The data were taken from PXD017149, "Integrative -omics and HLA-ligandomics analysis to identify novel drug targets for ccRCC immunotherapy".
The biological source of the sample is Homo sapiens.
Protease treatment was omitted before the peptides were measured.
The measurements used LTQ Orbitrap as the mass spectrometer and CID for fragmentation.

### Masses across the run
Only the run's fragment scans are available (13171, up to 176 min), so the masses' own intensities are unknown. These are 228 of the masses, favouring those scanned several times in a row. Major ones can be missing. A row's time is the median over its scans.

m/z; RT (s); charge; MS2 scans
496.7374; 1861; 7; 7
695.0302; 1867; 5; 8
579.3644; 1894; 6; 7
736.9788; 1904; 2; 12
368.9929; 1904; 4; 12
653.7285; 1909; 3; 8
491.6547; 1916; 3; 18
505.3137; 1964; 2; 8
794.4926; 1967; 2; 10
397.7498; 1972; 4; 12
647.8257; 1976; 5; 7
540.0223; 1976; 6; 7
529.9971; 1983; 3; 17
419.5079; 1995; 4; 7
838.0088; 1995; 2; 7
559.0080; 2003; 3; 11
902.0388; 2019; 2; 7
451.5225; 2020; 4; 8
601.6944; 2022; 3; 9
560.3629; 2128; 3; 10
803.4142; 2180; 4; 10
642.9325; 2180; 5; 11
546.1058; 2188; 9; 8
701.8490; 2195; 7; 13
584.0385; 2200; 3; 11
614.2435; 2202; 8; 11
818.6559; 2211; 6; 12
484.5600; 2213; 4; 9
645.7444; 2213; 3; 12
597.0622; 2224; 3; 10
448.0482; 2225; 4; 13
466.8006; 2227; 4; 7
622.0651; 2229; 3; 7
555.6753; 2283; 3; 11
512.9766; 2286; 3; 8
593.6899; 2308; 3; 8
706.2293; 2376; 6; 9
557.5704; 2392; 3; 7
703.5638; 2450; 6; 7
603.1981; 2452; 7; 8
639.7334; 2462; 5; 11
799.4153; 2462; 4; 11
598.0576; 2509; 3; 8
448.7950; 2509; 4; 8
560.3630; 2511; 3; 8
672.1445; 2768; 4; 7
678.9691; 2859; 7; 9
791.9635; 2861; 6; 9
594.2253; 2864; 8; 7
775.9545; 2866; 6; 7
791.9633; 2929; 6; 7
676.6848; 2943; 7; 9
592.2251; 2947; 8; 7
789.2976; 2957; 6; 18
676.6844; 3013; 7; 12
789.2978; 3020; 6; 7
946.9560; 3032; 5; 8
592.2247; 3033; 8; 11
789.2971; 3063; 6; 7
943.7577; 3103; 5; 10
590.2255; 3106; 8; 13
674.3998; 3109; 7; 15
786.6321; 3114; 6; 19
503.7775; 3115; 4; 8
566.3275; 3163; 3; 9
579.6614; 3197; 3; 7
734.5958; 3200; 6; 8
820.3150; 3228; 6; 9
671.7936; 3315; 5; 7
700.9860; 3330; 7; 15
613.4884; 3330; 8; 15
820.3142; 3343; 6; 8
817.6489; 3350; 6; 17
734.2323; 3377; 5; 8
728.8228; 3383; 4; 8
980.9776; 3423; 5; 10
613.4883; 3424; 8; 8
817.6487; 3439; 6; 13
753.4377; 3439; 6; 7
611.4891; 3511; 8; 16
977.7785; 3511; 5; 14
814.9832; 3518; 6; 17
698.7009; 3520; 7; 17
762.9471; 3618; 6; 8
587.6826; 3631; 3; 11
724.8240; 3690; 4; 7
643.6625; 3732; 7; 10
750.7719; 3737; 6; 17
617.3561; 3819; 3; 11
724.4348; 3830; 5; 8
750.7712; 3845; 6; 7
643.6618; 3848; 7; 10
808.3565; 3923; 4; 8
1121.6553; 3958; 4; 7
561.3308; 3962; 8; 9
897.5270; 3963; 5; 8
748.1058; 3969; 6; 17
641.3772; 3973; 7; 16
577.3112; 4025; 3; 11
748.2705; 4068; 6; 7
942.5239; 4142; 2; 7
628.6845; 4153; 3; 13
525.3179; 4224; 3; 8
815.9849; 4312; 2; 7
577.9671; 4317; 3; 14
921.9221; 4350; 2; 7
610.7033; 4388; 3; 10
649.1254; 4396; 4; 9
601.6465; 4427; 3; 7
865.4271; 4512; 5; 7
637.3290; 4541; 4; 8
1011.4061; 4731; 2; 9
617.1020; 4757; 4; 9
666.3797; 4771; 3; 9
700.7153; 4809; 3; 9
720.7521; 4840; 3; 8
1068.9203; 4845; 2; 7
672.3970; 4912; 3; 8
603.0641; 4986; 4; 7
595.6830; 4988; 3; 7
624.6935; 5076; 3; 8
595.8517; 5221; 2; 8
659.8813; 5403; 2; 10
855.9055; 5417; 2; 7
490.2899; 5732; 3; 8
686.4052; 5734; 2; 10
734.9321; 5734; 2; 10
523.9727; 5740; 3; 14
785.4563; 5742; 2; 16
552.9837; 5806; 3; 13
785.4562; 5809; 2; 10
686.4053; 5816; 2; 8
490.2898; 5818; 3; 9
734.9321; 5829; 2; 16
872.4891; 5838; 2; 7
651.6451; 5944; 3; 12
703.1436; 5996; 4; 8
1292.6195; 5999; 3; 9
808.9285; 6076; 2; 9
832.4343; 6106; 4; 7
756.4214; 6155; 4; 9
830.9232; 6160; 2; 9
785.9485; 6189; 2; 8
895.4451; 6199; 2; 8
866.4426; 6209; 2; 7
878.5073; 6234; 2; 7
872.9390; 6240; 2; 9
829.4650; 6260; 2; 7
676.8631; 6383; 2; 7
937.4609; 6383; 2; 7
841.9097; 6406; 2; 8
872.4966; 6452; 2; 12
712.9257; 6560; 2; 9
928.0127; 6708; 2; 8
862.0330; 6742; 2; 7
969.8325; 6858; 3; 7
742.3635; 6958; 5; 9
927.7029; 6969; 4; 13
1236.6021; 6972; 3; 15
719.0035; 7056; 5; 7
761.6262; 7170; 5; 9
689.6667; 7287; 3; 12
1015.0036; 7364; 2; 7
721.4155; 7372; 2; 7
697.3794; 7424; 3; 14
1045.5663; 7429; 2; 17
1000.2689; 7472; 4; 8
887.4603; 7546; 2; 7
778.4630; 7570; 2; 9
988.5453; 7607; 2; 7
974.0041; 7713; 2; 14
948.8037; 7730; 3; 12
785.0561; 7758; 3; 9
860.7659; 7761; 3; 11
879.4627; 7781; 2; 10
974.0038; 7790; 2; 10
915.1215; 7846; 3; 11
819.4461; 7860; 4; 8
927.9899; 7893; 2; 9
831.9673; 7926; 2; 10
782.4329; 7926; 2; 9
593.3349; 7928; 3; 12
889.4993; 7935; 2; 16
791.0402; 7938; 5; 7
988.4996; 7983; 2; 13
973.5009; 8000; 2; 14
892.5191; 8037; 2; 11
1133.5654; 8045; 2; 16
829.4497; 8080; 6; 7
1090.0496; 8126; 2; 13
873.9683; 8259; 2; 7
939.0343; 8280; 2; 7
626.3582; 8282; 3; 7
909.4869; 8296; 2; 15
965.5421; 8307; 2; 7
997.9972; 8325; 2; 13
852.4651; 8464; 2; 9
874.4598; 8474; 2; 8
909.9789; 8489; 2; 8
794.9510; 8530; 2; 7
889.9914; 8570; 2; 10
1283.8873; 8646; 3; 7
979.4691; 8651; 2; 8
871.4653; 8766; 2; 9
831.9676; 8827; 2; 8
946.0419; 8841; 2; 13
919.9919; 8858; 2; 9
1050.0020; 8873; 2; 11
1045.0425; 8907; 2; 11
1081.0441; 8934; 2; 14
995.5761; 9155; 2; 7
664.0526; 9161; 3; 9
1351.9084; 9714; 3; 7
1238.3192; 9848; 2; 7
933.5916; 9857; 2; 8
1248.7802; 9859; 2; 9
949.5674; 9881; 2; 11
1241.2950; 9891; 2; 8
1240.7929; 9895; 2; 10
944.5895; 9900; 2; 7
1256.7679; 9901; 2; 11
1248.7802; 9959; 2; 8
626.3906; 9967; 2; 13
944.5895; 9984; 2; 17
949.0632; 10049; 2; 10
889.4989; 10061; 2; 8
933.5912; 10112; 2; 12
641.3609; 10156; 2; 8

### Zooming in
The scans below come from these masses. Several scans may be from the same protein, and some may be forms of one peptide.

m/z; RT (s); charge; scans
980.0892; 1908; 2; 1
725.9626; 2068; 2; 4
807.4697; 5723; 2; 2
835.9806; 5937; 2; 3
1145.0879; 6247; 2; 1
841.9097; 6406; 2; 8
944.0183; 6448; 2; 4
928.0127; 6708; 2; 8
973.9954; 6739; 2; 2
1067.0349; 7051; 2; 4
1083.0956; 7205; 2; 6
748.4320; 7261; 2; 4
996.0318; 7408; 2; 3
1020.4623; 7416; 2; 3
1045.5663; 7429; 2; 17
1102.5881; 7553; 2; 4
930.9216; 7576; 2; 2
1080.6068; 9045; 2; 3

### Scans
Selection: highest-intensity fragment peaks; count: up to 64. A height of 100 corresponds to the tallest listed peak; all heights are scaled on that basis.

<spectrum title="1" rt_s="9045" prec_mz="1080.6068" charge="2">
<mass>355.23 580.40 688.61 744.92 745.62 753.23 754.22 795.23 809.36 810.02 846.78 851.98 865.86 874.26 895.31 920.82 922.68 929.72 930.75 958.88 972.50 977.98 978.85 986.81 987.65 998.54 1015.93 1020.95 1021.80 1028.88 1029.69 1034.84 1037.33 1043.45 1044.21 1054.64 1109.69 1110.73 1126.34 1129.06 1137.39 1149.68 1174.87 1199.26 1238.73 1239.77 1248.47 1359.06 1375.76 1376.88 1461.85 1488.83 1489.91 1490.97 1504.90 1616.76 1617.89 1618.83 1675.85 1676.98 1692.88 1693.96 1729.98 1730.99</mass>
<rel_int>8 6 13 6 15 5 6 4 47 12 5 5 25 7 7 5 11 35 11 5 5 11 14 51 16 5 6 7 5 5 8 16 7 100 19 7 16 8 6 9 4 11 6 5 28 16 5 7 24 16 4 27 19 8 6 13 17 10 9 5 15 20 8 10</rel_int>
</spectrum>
Assignments: 1692.88 is y14; 1109.69 is b9; 1238.73 is b10; 1375.76 is b11; 1488.83 is b12; 744.92 is b12++; 1729.98 is b14; 1675.85 is y14-NH3; 1730.99 is b14 13C
Putative IDs:
- (ac)-AQILPIRFQEHLQLQNLG, probability 0.90
Source protein: Clathrin heavy chain 1 (CLTC, Q00610)

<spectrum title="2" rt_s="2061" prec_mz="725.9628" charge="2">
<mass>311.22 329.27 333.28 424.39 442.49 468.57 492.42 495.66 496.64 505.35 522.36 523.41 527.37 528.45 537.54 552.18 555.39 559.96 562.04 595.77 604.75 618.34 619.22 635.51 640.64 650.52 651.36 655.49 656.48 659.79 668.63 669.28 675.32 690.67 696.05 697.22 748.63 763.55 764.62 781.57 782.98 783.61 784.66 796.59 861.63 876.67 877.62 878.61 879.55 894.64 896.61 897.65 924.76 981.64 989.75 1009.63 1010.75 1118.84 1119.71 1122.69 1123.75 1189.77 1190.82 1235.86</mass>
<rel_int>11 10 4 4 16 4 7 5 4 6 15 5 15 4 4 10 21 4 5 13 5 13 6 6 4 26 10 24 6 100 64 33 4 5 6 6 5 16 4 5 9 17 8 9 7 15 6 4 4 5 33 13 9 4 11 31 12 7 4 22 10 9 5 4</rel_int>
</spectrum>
Assignments: 1009.63 is y9; 1122.69 is y10; 555.39 is b5; 796.59 is b7; 1189.77 is b11; 879.55 is y8-NH3; 311.22 is b3-H2O
Putative IDs:
- SKIIIIKKGHAKD, probability 0.90
Source protein: Insulin-like growth factor-binding protein 3 (IGFBP3, P17936)

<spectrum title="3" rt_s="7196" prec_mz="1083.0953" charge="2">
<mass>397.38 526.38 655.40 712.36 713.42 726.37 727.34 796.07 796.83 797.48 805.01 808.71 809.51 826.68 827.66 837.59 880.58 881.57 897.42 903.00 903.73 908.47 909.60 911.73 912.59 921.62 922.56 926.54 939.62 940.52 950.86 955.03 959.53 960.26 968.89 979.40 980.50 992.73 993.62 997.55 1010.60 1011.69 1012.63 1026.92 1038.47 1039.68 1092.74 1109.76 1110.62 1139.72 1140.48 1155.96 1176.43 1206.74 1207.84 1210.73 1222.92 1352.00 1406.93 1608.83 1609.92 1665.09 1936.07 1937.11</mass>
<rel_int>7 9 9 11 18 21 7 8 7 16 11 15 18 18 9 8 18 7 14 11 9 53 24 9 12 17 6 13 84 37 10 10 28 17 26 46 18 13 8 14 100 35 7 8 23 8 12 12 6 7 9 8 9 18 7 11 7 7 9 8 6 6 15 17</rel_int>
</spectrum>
Assignments: 713.42 is b6; 939.62 is b8; 1010.60 is b9; 1206.74 is b11; 1936.07 is b18; 809.51 is b7-NH3; 922.56 is b8-NH3; 993.62 is b9-NH3; 959.53 is b18-H2O++
Putative IDs:
- (ac)-ATLKEKLIAPVAEEEATVPN, probability 0.65
- GARGGAQQQRGRGVRGARGGRG, probability 0.10
- anything else, probability 0.25
Source protein: L-lactate dehydrogenase B chain (LDHB, P07195), if the peptide is right

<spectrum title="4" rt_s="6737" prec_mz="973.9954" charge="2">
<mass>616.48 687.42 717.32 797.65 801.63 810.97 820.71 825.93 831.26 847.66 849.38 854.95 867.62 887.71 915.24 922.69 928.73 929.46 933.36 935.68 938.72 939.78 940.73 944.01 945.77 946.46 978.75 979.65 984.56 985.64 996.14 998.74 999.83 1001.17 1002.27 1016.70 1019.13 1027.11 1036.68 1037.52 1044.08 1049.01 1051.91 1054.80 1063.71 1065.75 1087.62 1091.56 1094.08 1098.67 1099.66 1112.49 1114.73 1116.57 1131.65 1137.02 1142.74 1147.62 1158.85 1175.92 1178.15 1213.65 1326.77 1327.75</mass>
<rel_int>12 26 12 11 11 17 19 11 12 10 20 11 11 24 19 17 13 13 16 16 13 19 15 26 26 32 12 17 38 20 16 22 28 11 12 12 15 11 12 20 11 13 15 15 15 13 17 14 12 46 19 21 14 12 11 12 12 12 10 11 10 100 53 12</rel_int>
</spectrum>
Assignments: 687.42 is y7; 984.56 is y10; 1098.67 is y11; 1213.65 is y12; 1326.77 is y13; 849.38 is b7; 717.32 is b6-NH3; 1099.66 is y11 13C
Putative IDs:
- VENDYIDNPSLALTTGPK, probability 0.90
Source protein: Protein sprouty homolog 4 (SPRY4, Q9C004)

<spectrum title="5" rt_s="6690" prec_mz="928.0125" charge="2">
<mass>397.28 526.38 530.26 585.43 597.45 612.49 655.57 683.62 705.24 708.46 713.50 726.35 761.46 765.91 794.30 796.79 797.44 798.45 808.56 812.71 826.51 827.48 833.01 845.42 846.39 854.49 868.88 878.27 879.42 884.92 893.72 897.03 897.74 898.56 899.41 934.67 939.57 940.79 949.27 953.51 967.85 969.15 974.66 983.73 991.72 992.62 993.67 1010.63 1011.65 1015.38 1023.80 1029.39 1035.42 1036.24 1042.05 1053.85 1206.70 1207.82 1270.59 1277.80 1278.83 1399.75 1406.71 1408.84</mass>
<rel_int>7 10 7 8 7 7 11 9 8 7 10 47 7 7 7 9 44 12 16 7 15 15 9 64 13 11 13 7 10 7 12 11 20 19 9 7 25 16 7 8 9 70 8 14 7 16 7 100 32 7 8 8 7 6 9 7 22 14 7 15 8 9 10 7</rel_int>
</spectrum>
Assignments: 845.42 is y8; 1399.75 is y13; 826.51 is b7; 939.57 is b8; 1010.63 is b9; 1277.80 is b12; 992.62 is b9-H2O; 1011.65 is b9 13C
Putative IDs:
- (ac)-ATLKEKLIAPVAEEEAT, probability 0.80
- ATLKEK(ac)LIAPVAEEEAT, probability 0.10
- anything else, probability 0.10
Source protein: L-lactate dehydrogenase B chain (LDHB, P07195)

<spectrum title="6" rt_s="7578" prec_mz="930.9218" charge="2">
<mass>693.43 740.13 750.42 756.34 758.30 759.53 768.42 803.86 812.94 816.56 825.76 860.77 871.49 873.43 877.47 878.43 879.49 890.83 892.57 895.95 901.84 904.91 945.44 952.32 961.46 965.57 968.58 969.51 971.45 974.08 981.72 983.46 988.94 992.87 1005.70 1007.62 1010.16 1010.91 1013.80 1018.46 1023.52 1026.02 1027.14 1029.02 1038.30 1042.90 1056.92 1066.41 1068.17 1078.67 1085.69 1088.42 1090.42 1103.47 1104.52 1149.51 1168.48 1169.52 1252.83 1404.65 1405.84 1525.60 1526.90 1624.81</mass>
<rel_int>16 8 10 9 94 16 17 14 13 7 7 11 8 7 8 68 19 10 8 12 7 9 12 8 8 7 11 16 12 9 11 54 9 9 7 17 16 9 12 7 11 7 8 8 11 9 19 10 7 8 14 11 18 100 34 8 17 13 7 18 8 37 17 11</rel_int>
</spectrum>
Assignments: 758.30 is y7; 983.46 is y9; 1168.48 is y11; 878.43 is b8; 1103.47 is b10; 1404.65 is b13; 1624.81 is b15
Putative IDs:
- YTAPPYGQPQPGFGYSM, probability 0.90
Source protein: Clathrin heavy chain 1 (CLTC, Q00610)

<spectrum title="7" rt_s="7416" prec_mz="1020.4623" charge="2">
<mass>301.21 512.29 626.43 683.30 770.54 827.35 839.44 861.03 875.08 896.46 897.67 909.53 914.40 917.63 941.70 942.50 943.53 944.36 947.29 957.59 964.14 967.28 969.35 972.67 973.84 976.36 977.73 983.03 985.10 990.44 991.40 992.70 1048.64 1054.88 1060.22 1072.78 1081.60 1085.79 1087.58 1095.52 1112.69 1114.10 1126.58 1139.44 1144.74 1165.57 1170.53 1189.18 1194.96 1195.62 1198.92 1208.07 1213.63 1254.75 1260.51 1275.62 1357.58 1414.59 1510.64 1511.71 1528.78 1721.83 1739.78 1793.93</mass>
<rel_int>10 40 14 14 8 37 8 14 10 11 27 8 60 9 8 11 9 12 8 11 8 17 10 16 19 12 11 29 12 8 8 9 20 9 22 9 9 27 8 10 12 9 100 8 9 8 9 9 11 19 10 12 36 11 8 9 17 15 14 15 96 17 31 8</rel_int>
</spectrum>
Assignments: 683.30 is y7; 914.40 is y10; 827.35 is b7; 1357.58 is b13; 1414.59 is b14; 1739.78 is b17; 1510.64 is b15-H2O
Putative IDs:
- (ac)-ADNFSLHDALSGSGNPNPQG, probability 0.70
- anything else, probability 0.30
Source protein: Galectin-3 (LGALS3, P17931), if the peptide is right

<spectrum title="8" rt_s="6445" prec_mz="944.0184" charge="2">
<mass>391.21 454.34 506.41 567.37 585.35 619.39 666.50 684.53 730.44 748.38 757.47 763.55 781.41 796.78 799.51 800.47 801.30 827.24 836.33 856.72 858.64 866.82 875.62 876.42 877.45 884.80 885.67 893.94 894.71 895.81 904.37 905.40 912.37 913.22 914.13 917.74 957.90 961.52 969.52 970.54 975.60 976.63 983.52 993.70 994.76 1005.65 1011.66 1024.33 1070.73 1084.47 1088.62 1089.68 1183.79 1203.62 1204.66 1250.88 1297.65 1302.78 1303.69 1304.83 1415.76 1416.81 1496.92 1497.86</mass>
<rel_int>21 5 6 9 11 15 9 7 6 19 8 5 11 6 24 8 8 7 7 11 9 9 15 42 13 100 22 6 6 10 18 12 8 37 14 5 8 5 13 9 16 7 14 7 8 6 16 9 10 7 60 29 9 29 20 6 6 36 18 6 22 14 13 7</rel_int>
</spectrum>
Assignments: 876.42 is y7; 1088.62 is y9; 1203.62 is y10; 1415.76 is y12; 585.35 is b6; 781.41 is b8-H2O; 391.21 is b8-H2O++
Putative IDs:
- GTQGKIVDLVKELDRDT, probability 0.90
Source protein: Alpha-1-antitrypsin (SERPINA1, P01009)

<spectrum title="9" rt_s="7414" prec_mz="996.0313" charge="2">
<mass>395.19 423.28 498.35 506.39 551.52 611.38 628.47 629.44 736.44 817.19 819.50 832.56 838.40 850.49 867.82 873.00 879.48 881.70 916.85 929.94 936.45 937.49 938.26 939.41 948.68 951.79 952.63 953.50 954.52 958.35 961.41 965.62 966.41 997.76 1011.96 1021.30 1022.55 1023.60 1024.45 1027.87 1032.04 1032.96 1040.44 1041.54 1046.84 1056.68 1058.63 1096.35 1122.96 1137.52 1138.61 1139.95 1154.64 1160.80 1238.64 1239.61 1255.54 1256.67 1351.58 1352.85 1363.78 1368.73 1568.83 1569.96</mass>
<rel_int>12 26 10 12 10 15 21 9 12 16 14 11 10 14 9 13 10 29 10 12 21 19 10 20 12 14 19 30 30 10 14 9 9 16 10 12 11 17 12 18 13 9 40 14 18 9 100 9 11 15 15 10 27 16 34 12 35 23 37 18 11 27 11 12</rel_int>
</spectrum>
Assignments: 953.50 is y8; 1368.73 is y12; 1568.83 is y14; 736.44 is b7; 936.45 is y8-NH3; 1022.55 is y9-H2O; 1137.52 is y10-NH3; 1238.64 is y11-NH3
Putative IDs:
- PPEVTVLTNSPVELREPN, probability 0.60
- anything else, probability 0.40
Source protein: HLA class II histocompatibility antigen, DR alpha chain (HLA-DRA, P01903), if the peptide is right

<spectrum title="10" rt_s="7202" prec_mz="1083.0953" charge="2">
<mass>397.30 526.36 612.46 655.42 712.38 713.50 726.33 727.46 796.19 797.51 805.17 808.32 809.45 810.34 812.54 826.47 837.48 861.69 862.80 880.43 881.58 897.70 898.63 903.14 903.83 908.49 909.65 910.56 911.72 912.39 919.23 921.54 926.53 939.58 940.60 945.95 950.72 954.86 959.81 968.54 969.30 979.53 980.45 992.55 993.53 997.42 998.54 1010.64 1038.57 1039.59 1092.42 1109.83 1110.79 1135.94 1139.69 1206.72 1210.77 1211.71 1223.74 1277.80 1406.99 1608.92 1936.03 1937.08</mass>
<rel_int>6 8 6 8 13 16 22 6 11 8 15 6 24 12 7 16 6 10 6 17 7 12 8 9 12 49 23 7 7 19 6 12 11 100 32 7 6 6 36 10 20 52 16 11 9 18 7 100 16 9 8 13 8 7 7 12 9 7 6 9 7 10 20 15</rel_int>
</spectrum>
Assignments: 939.58 is b8; 1010.64 is b9; 1206.72 is b11; 1277.80 is b12; 1936.03 is b18; 968.54 is b18++; 809.45 is b7-NH3; 940.60 is b8 13C
Putative IDs:
- (ac)-ATLKEKLIAPVAEEEATVPN, probability 0.90
Source protein: L-lactate dehydrogenase B chain (LDHB, P07195)

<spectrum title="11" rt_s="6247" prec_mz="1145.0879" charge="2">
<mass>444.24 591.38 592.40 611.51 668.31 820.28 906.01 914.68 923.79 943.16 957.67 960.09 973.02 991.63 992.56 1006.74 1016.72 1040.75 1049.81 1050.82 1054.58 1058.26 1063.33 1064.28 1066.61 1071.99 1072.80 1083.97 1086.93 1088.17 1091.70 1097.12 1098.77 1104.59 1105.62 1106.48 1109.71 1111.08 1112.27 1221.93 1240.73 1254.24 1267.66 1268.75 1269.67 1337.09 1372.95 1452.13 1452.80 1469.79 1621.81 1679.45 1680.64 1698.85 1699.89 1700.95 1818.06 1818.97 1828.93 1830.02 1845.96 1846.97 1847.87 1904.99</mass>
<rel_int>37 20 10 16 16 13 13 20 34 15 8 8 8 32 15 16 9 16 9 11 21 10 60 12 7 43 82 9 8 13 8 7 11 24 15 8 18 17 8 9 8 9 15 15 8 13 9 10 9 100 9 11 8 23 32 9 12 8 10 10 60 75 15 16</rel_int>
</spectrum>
Assignments: 444.24 is y4; 1621.81 is y14; 1104.59 is b10; 1267.66 is b11; 1469.79 is b13; 1698.85 is b15; 1845.96 is b16; 1828.93 is b16-NH3; 1846.97 is b16 13C
Putative IDs:
- RKTPQGPPEIYSDTQFPSLQ, probability 0.90
Source protein: Protein CDV3 homolog (CDV3, Q9UKY7)

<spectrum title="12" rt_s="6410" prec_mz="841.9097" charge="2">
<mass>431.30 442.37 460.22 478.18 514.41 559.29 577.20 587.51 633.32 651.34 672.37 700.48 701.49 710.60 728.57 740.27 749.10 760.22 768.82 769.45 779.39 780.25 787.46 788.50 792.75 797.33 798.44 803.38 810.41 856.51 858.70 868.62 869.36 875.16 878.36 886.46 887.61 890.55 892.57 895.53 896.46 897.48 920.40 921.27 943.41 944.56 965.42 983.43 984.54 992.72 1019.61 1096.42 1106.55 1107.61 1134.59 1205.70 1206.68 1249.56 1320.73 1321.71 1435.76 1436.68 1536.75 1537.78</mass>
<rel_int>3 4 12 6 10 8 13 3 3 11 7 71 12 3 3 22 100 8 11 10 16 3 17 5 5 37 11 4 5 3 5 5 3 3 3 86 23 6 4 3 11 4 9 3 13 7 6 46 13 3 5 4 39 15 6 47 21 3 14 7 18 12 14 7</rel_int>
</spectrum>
Assignments: 478.18 is y4; 797.33 is y7; 983.43 is y9; 886.46 is b8; 1106.55 is b10; 1536.75 is b14; 878.36 is y8-H2O; 965.42 is y9-H2O
Putative IDs:
- GEPRFISVGYVDDTQ, probability 0.90
Source protein: HLA class I histocompatibility antigen, B alpha chain (HLA-B, P01889) (or a close relative)

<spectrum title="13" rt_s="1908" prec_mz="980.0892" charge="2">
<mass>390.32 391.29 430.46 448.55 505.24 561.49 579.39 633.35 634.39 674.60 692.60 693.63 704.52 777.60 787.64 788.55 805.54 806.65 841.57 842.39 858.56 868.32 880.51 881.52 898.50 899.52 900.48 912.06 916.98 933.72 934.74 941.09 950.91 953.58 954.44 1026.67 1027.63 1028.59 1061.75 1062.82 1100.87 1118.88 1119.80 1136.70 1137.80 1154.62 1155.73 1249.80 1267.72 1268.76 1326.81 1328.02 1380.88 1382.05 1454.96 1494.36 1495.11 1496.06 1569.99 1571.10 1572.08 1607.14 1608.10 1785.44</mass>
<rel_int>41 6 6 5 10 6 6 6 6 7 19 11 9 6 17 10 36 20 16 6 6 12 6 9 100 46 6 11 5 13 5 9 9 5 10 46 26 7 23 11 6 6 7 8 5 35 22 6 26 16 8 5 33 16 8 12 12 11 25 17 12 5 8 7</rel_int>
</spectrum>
Assignments: 505.24 is y4; 633.35 is y5; 1154.62 is y10; 1267.72 is y11; 634.39 is y11++; 1380.88 is y12; 579.39 is b5; 805.54 is b7; 1061.75 is b9; 1326.81 is b12; 1454.96 is b13; 1569.99 is b14
Putative IDs:
- HSKIIIIKKGHAKDSQR, probability 0.90
Source protein: Insulin-like growth factor-binding protein 3 (IGFBP3, P17936)

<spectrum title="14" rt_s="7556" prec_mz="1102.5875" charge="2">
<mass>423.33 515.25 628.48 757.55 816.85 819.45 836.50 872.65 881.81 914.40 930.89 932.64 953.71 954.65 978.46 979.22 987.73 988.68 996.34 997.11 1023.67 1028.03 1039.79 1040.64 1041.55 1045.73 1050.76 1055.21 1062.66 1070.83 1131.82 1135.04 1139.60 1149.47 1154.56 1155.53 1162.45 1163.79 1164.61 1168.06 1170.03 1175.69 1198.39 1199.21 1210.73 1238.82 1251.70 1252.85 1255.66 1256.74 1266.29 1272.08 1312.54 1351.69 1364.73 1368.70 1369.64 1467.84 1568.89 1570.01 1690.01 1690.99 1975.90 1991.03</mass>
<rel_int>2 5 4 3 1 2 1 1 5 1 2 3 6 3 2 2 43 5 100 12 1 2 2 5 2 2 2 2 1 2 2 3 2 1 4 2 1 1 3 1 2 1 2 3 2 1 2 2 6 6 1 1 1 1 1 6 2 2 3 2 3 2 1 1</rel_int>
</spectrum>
Assignments: 515.25 is y4; 1154.56 is y10; 1255.66 is y11; 1368.70 is y12; 1467.84 is y13; 1991.03 is y18; 1164.61 is b11; 1251.70 is b12; 1351.69 is y12-NH3; 819.45 is b8-NH3; 1028.03 is b19-NH3++
Putative IDs:
- NVPPEVTVLTNSPVELREPN, probability 0.90
Source protein: HLA class II histocompatibility antigen, DR alpha chain (HLA-DRA, P01903)

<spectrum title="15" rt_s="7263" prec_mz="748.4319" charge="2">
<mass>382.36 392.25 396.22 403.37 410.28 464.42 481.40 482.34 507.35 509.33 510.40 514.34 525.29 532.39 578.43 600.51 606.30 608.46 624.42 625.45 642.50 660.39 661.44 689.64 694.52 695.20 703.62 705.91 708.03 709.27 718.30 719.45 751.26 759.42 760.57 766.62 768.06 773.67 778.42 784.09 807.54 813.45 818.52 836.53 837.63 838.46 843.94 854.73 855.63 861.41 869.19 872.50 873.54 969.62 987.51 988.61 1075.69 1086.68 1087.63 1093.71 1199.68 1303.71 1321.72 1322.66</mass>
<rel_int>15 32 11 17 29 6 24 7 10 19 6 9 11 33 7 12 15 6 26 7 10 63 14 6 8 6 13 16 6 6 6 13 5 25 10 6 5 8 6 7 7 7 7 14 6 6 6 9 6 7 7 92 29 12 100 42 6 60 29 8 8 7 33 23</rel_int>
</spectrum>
Assignments: 759.42 is y6; 872.50 is y7; 987.51 is y8; 1199.68 is y10; 1321.72 is b12; 606.30 is b6-H2O; 1303.71 is b12-H2O
Putative IDs:
- (pyro)-QGKIVDLVKELDR, probability 0.98
Source protein: Alpha-1-antitrypsin (SERPINA1, P01009)

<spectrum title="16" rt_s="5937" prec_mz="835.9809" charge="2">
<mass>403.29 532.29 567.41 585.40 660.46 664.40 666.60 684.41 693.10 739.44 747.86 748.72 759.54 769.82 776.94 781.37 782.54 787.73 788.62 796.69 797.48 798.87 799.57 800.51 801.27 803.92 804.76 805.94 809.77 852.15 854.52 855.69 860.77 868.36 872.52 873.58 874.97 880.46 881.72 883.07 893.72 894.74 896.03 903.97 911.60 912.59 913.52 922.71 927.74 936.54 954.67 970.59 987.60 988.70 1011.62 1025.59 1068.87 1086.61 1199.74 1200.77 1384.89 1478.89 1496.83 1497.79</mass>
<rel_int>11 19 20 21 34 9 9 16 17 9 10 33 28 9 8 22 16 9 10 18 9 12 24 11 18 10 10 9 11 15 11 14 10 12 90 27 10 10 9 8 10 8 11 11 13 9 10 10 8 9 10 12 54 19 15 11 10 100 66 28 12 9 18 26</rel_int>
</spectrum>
Assignments: 532.29 is y4; 872.52 is y7; 1086.61 is y9; 1199.74 is y10; 664.40 is y11++; 684.41 is b7; 1011.62 is b10; 1496.83 is b14; 854.52 is y7-H2O
Putative IDs:
- GTQGKIVDLVKELDR, probability 0.99
Source protein: Alpha-1-antitrypsin (SERPINA1, P01009)

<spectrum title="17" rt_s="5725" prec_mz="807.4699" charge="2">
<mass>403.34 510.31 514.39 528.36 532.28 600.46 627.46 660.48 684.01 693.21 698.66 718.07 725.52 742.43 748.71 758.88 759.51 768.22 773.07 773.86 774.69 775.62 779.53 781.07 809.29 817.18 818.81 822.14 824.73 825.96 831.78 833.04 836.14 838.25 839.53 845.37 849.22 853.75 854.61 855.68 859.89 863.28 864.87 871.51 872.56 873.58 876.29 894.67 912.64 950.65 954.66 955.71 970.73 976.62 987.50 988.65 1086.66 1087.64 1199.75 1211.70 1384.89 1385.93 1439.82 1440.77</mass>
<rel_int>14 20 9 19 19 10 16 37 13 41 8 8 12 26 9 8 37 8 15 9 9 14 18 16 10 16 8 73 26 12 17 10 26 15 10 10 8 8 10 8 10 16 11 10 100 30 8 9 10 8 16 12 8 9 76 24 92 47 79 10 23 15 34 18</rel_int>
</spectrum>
Relative to scan 16, this peptide measures about 57.02 Da lighter. Shared peaks include that scan's y4 and y10. Moved by the same mass: that scan's b14 to 1439.82 (b13 here).
Assignments: 532.28 is y4; 872.56 is y7; 1086.66 is y9; 1199.75 is y10; 742.43 is b7; 1211.70 is b11; 1439.82 is b13; 510.31 is b5-H2O
Putative IDs:
- TQGKIVDLVKELDR, probability 0.90
Source protein: Alpha-1-antitrypsin (SERPINA1, P01009)

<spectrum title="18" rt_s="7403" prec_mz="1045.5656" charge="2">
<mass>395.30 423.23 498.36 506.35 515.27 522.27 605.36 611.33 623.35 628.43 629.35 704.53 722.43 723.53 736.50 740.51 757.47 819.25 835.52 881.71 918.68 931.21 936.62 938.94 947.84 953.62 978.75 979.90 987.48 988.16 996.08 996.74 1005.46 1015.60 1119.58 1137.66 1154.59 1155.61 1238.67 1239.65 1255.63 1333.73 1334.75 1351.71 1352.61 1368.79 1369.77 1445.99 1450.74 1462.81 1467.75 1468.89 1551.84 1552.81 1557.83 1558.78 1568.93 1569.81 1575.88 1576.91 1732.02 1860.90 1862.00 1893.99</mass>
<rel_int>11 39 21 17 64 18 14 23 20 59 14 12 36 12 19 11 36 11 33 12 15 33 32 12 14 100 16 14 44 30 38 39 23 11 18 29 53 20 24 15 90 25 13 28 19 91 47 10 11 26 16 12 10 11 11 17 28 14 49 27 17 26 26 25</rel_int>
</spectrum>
Assignments: 515.27 is y4; 1154.59 is y10; 1255.63 is y11; 1467.75 is y13; 1893.99 is y17; 423.23 is b4; 522.27 is b5; 623.35 is b6; 722.43 is b7; 835.52 is b8; 1137.66 is b11; 1333.73 is b13; 1462.81 is b14; 1575.88 is b15; 1732.02 is b16; 611.33 is y5-NH3; 1351.71 is y12-NH3; 1450.74 is y13-NH3; 1551.84 is y14-NH3; 987.48 is y18-NH3++; 605.36 is b6-H2O; 1119.58 is b11-H2O; 1557.83 is b15-H2O; 1558.78 is b15-NH3; 1155.61 is y10 13C; 1334.75 is b13 13C; 1576.91 is b15 13C
Putative IDs:
- VPPEVTVLTNSPVELREPN, probability 0.99
Source protein: HLA class II histocompatibility antigen, DR alpha chain (HLA-DRA, P01903)

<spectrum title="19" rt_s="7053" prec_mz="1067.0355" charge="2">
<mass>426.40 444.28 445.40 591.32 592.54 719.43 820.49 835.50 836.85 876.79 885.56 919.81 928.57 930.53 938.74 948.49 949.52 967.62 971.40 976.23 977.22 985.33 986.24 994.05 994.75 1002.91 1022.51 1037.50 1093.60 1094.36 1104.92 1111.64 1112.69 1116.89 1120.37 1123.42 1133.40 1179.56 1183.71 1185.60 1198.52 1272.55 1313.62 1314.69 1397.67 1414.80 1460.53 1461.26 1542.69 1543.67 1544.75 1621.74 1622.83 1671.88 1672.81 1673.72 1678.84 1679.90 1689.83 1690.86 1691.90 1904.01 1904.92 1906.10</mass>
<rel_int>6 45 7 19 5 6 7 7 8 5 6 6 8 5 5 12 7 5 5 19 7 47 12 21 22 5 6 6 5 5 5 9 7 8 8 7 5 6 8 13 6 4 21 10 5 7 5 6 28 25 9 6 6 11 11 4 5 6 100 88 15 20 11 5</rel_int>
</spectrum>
Assignments: 591.32 is y5; 1022.51 is y9; 1621.74 is y14; 1678.84 is y15; 948.49 is b9; 1313.62 is b12; 1542.69 is b14; 1689.83 is b15; 930.53 is b9-H2O; 1093.60 is b10-H2O; 1397.67 is b13-NH3; 1672.81 is b15-NH3; 1543.67 is b14 13C
Putative IDs:
- KTPQGPPEIYSDTQFPSLQ, probability 0.90
Source protein: Protein CDV3 homolog (CDV3, Q9UKY7)

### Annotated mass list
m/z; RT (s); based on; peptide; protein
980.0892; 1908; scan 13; HSKIIIIKKGHAKDSQR; IGFBP3
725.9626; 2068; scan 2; SKIIIIKKGHAKD; IGFBP3
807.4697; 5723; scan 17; TQGKIVDLVKELDR; SERPINA1
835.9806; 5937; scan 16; GTQGKIVDLVKELDR; SERPINA1
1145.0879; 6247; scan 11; RKTPQGPPEIYSDTQFPSLQ; CDV3
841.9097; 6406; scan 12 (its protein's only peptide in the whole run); GEPRFISVGYVDDTQ; HLA-B (or a close relative) (rests on one peptide)
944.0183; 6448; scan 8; GTQGKIVDLVKELDRDT; SERPINA1
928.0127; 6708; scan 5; (ac)-ATLKEKLIAPVAEEEAT (site uncertain); LDHB
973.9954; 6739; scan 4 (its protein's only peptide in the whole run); VENDYIDNPSLALTTGPK; SPRY4 (rests on one peptide)
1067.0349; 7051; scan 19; KTPQGPPEIYSDTQFPSLQ; CDV3
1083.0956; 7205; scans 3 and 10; (ac)-ATLKEKLIAPVAEEEATVPN; LDHB
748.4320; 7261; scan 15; (pyro)-QGKIVDLVKELDR; SERPINA1
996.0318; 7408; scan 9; PPEVTVLTNSPVELREPN (uncertain); HLA-DRA, if the peptide is right
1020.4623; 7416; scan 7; (ac)-ADNFSLHDALSGSGNPNPQG (uncertain); LGALS3, if the peptide is right
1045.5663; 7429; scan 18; VPPEVTVLTNSPVELREPN; HLA-DRA
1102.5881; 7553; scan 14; NVPPEVTVLTNSPVELREPN; HLA-DRA
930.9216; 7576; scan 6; YTAPPYGQPQPGFGYSM; CLTC
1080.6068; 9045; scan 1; (ac)-AQILPIRFQEHLQLQNLG; CLTC

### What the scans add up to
- Scans 1 and 6: 2 peptides of Clathrin heavy chain 1 (CLTC, Q00610). These scans cover residues 2-19 and 1659-1675 of its 1675 residues.
- Scans 2 and 13: 2 peptides of Insulin-like growth factor-binding protein 3 (IGFBP3, P17936). These scans cover residues 169-185 of its 291 residues.
- Scans 5 and 10: 2 peptides of L-lactate dehydrogenase B chain (LDHB, P07195). These scans cover residues 2-21 of its 334 residues. Scan 3 may belong here too.
- Scans 8, 15, 16 and 17: 4 peptides of Alpha-1-antitrypsin (SERPINA1, P01009). These scans cover residues 188-204 of its 418 residues.
- Scans 11 and 19: 2 peptides of Protein CDV3 homolog (CDV3, Q9UKY7). These scans cover residues 180-199 of its 258 residues.
- Scans 14 and 18: 2 peptides of HLA class II histocompatibility antigen, DR alpha chain (HLA-DRA, P01903). These scans cover residues 109-128 of its 254 residues. Scan 9 may belong here too.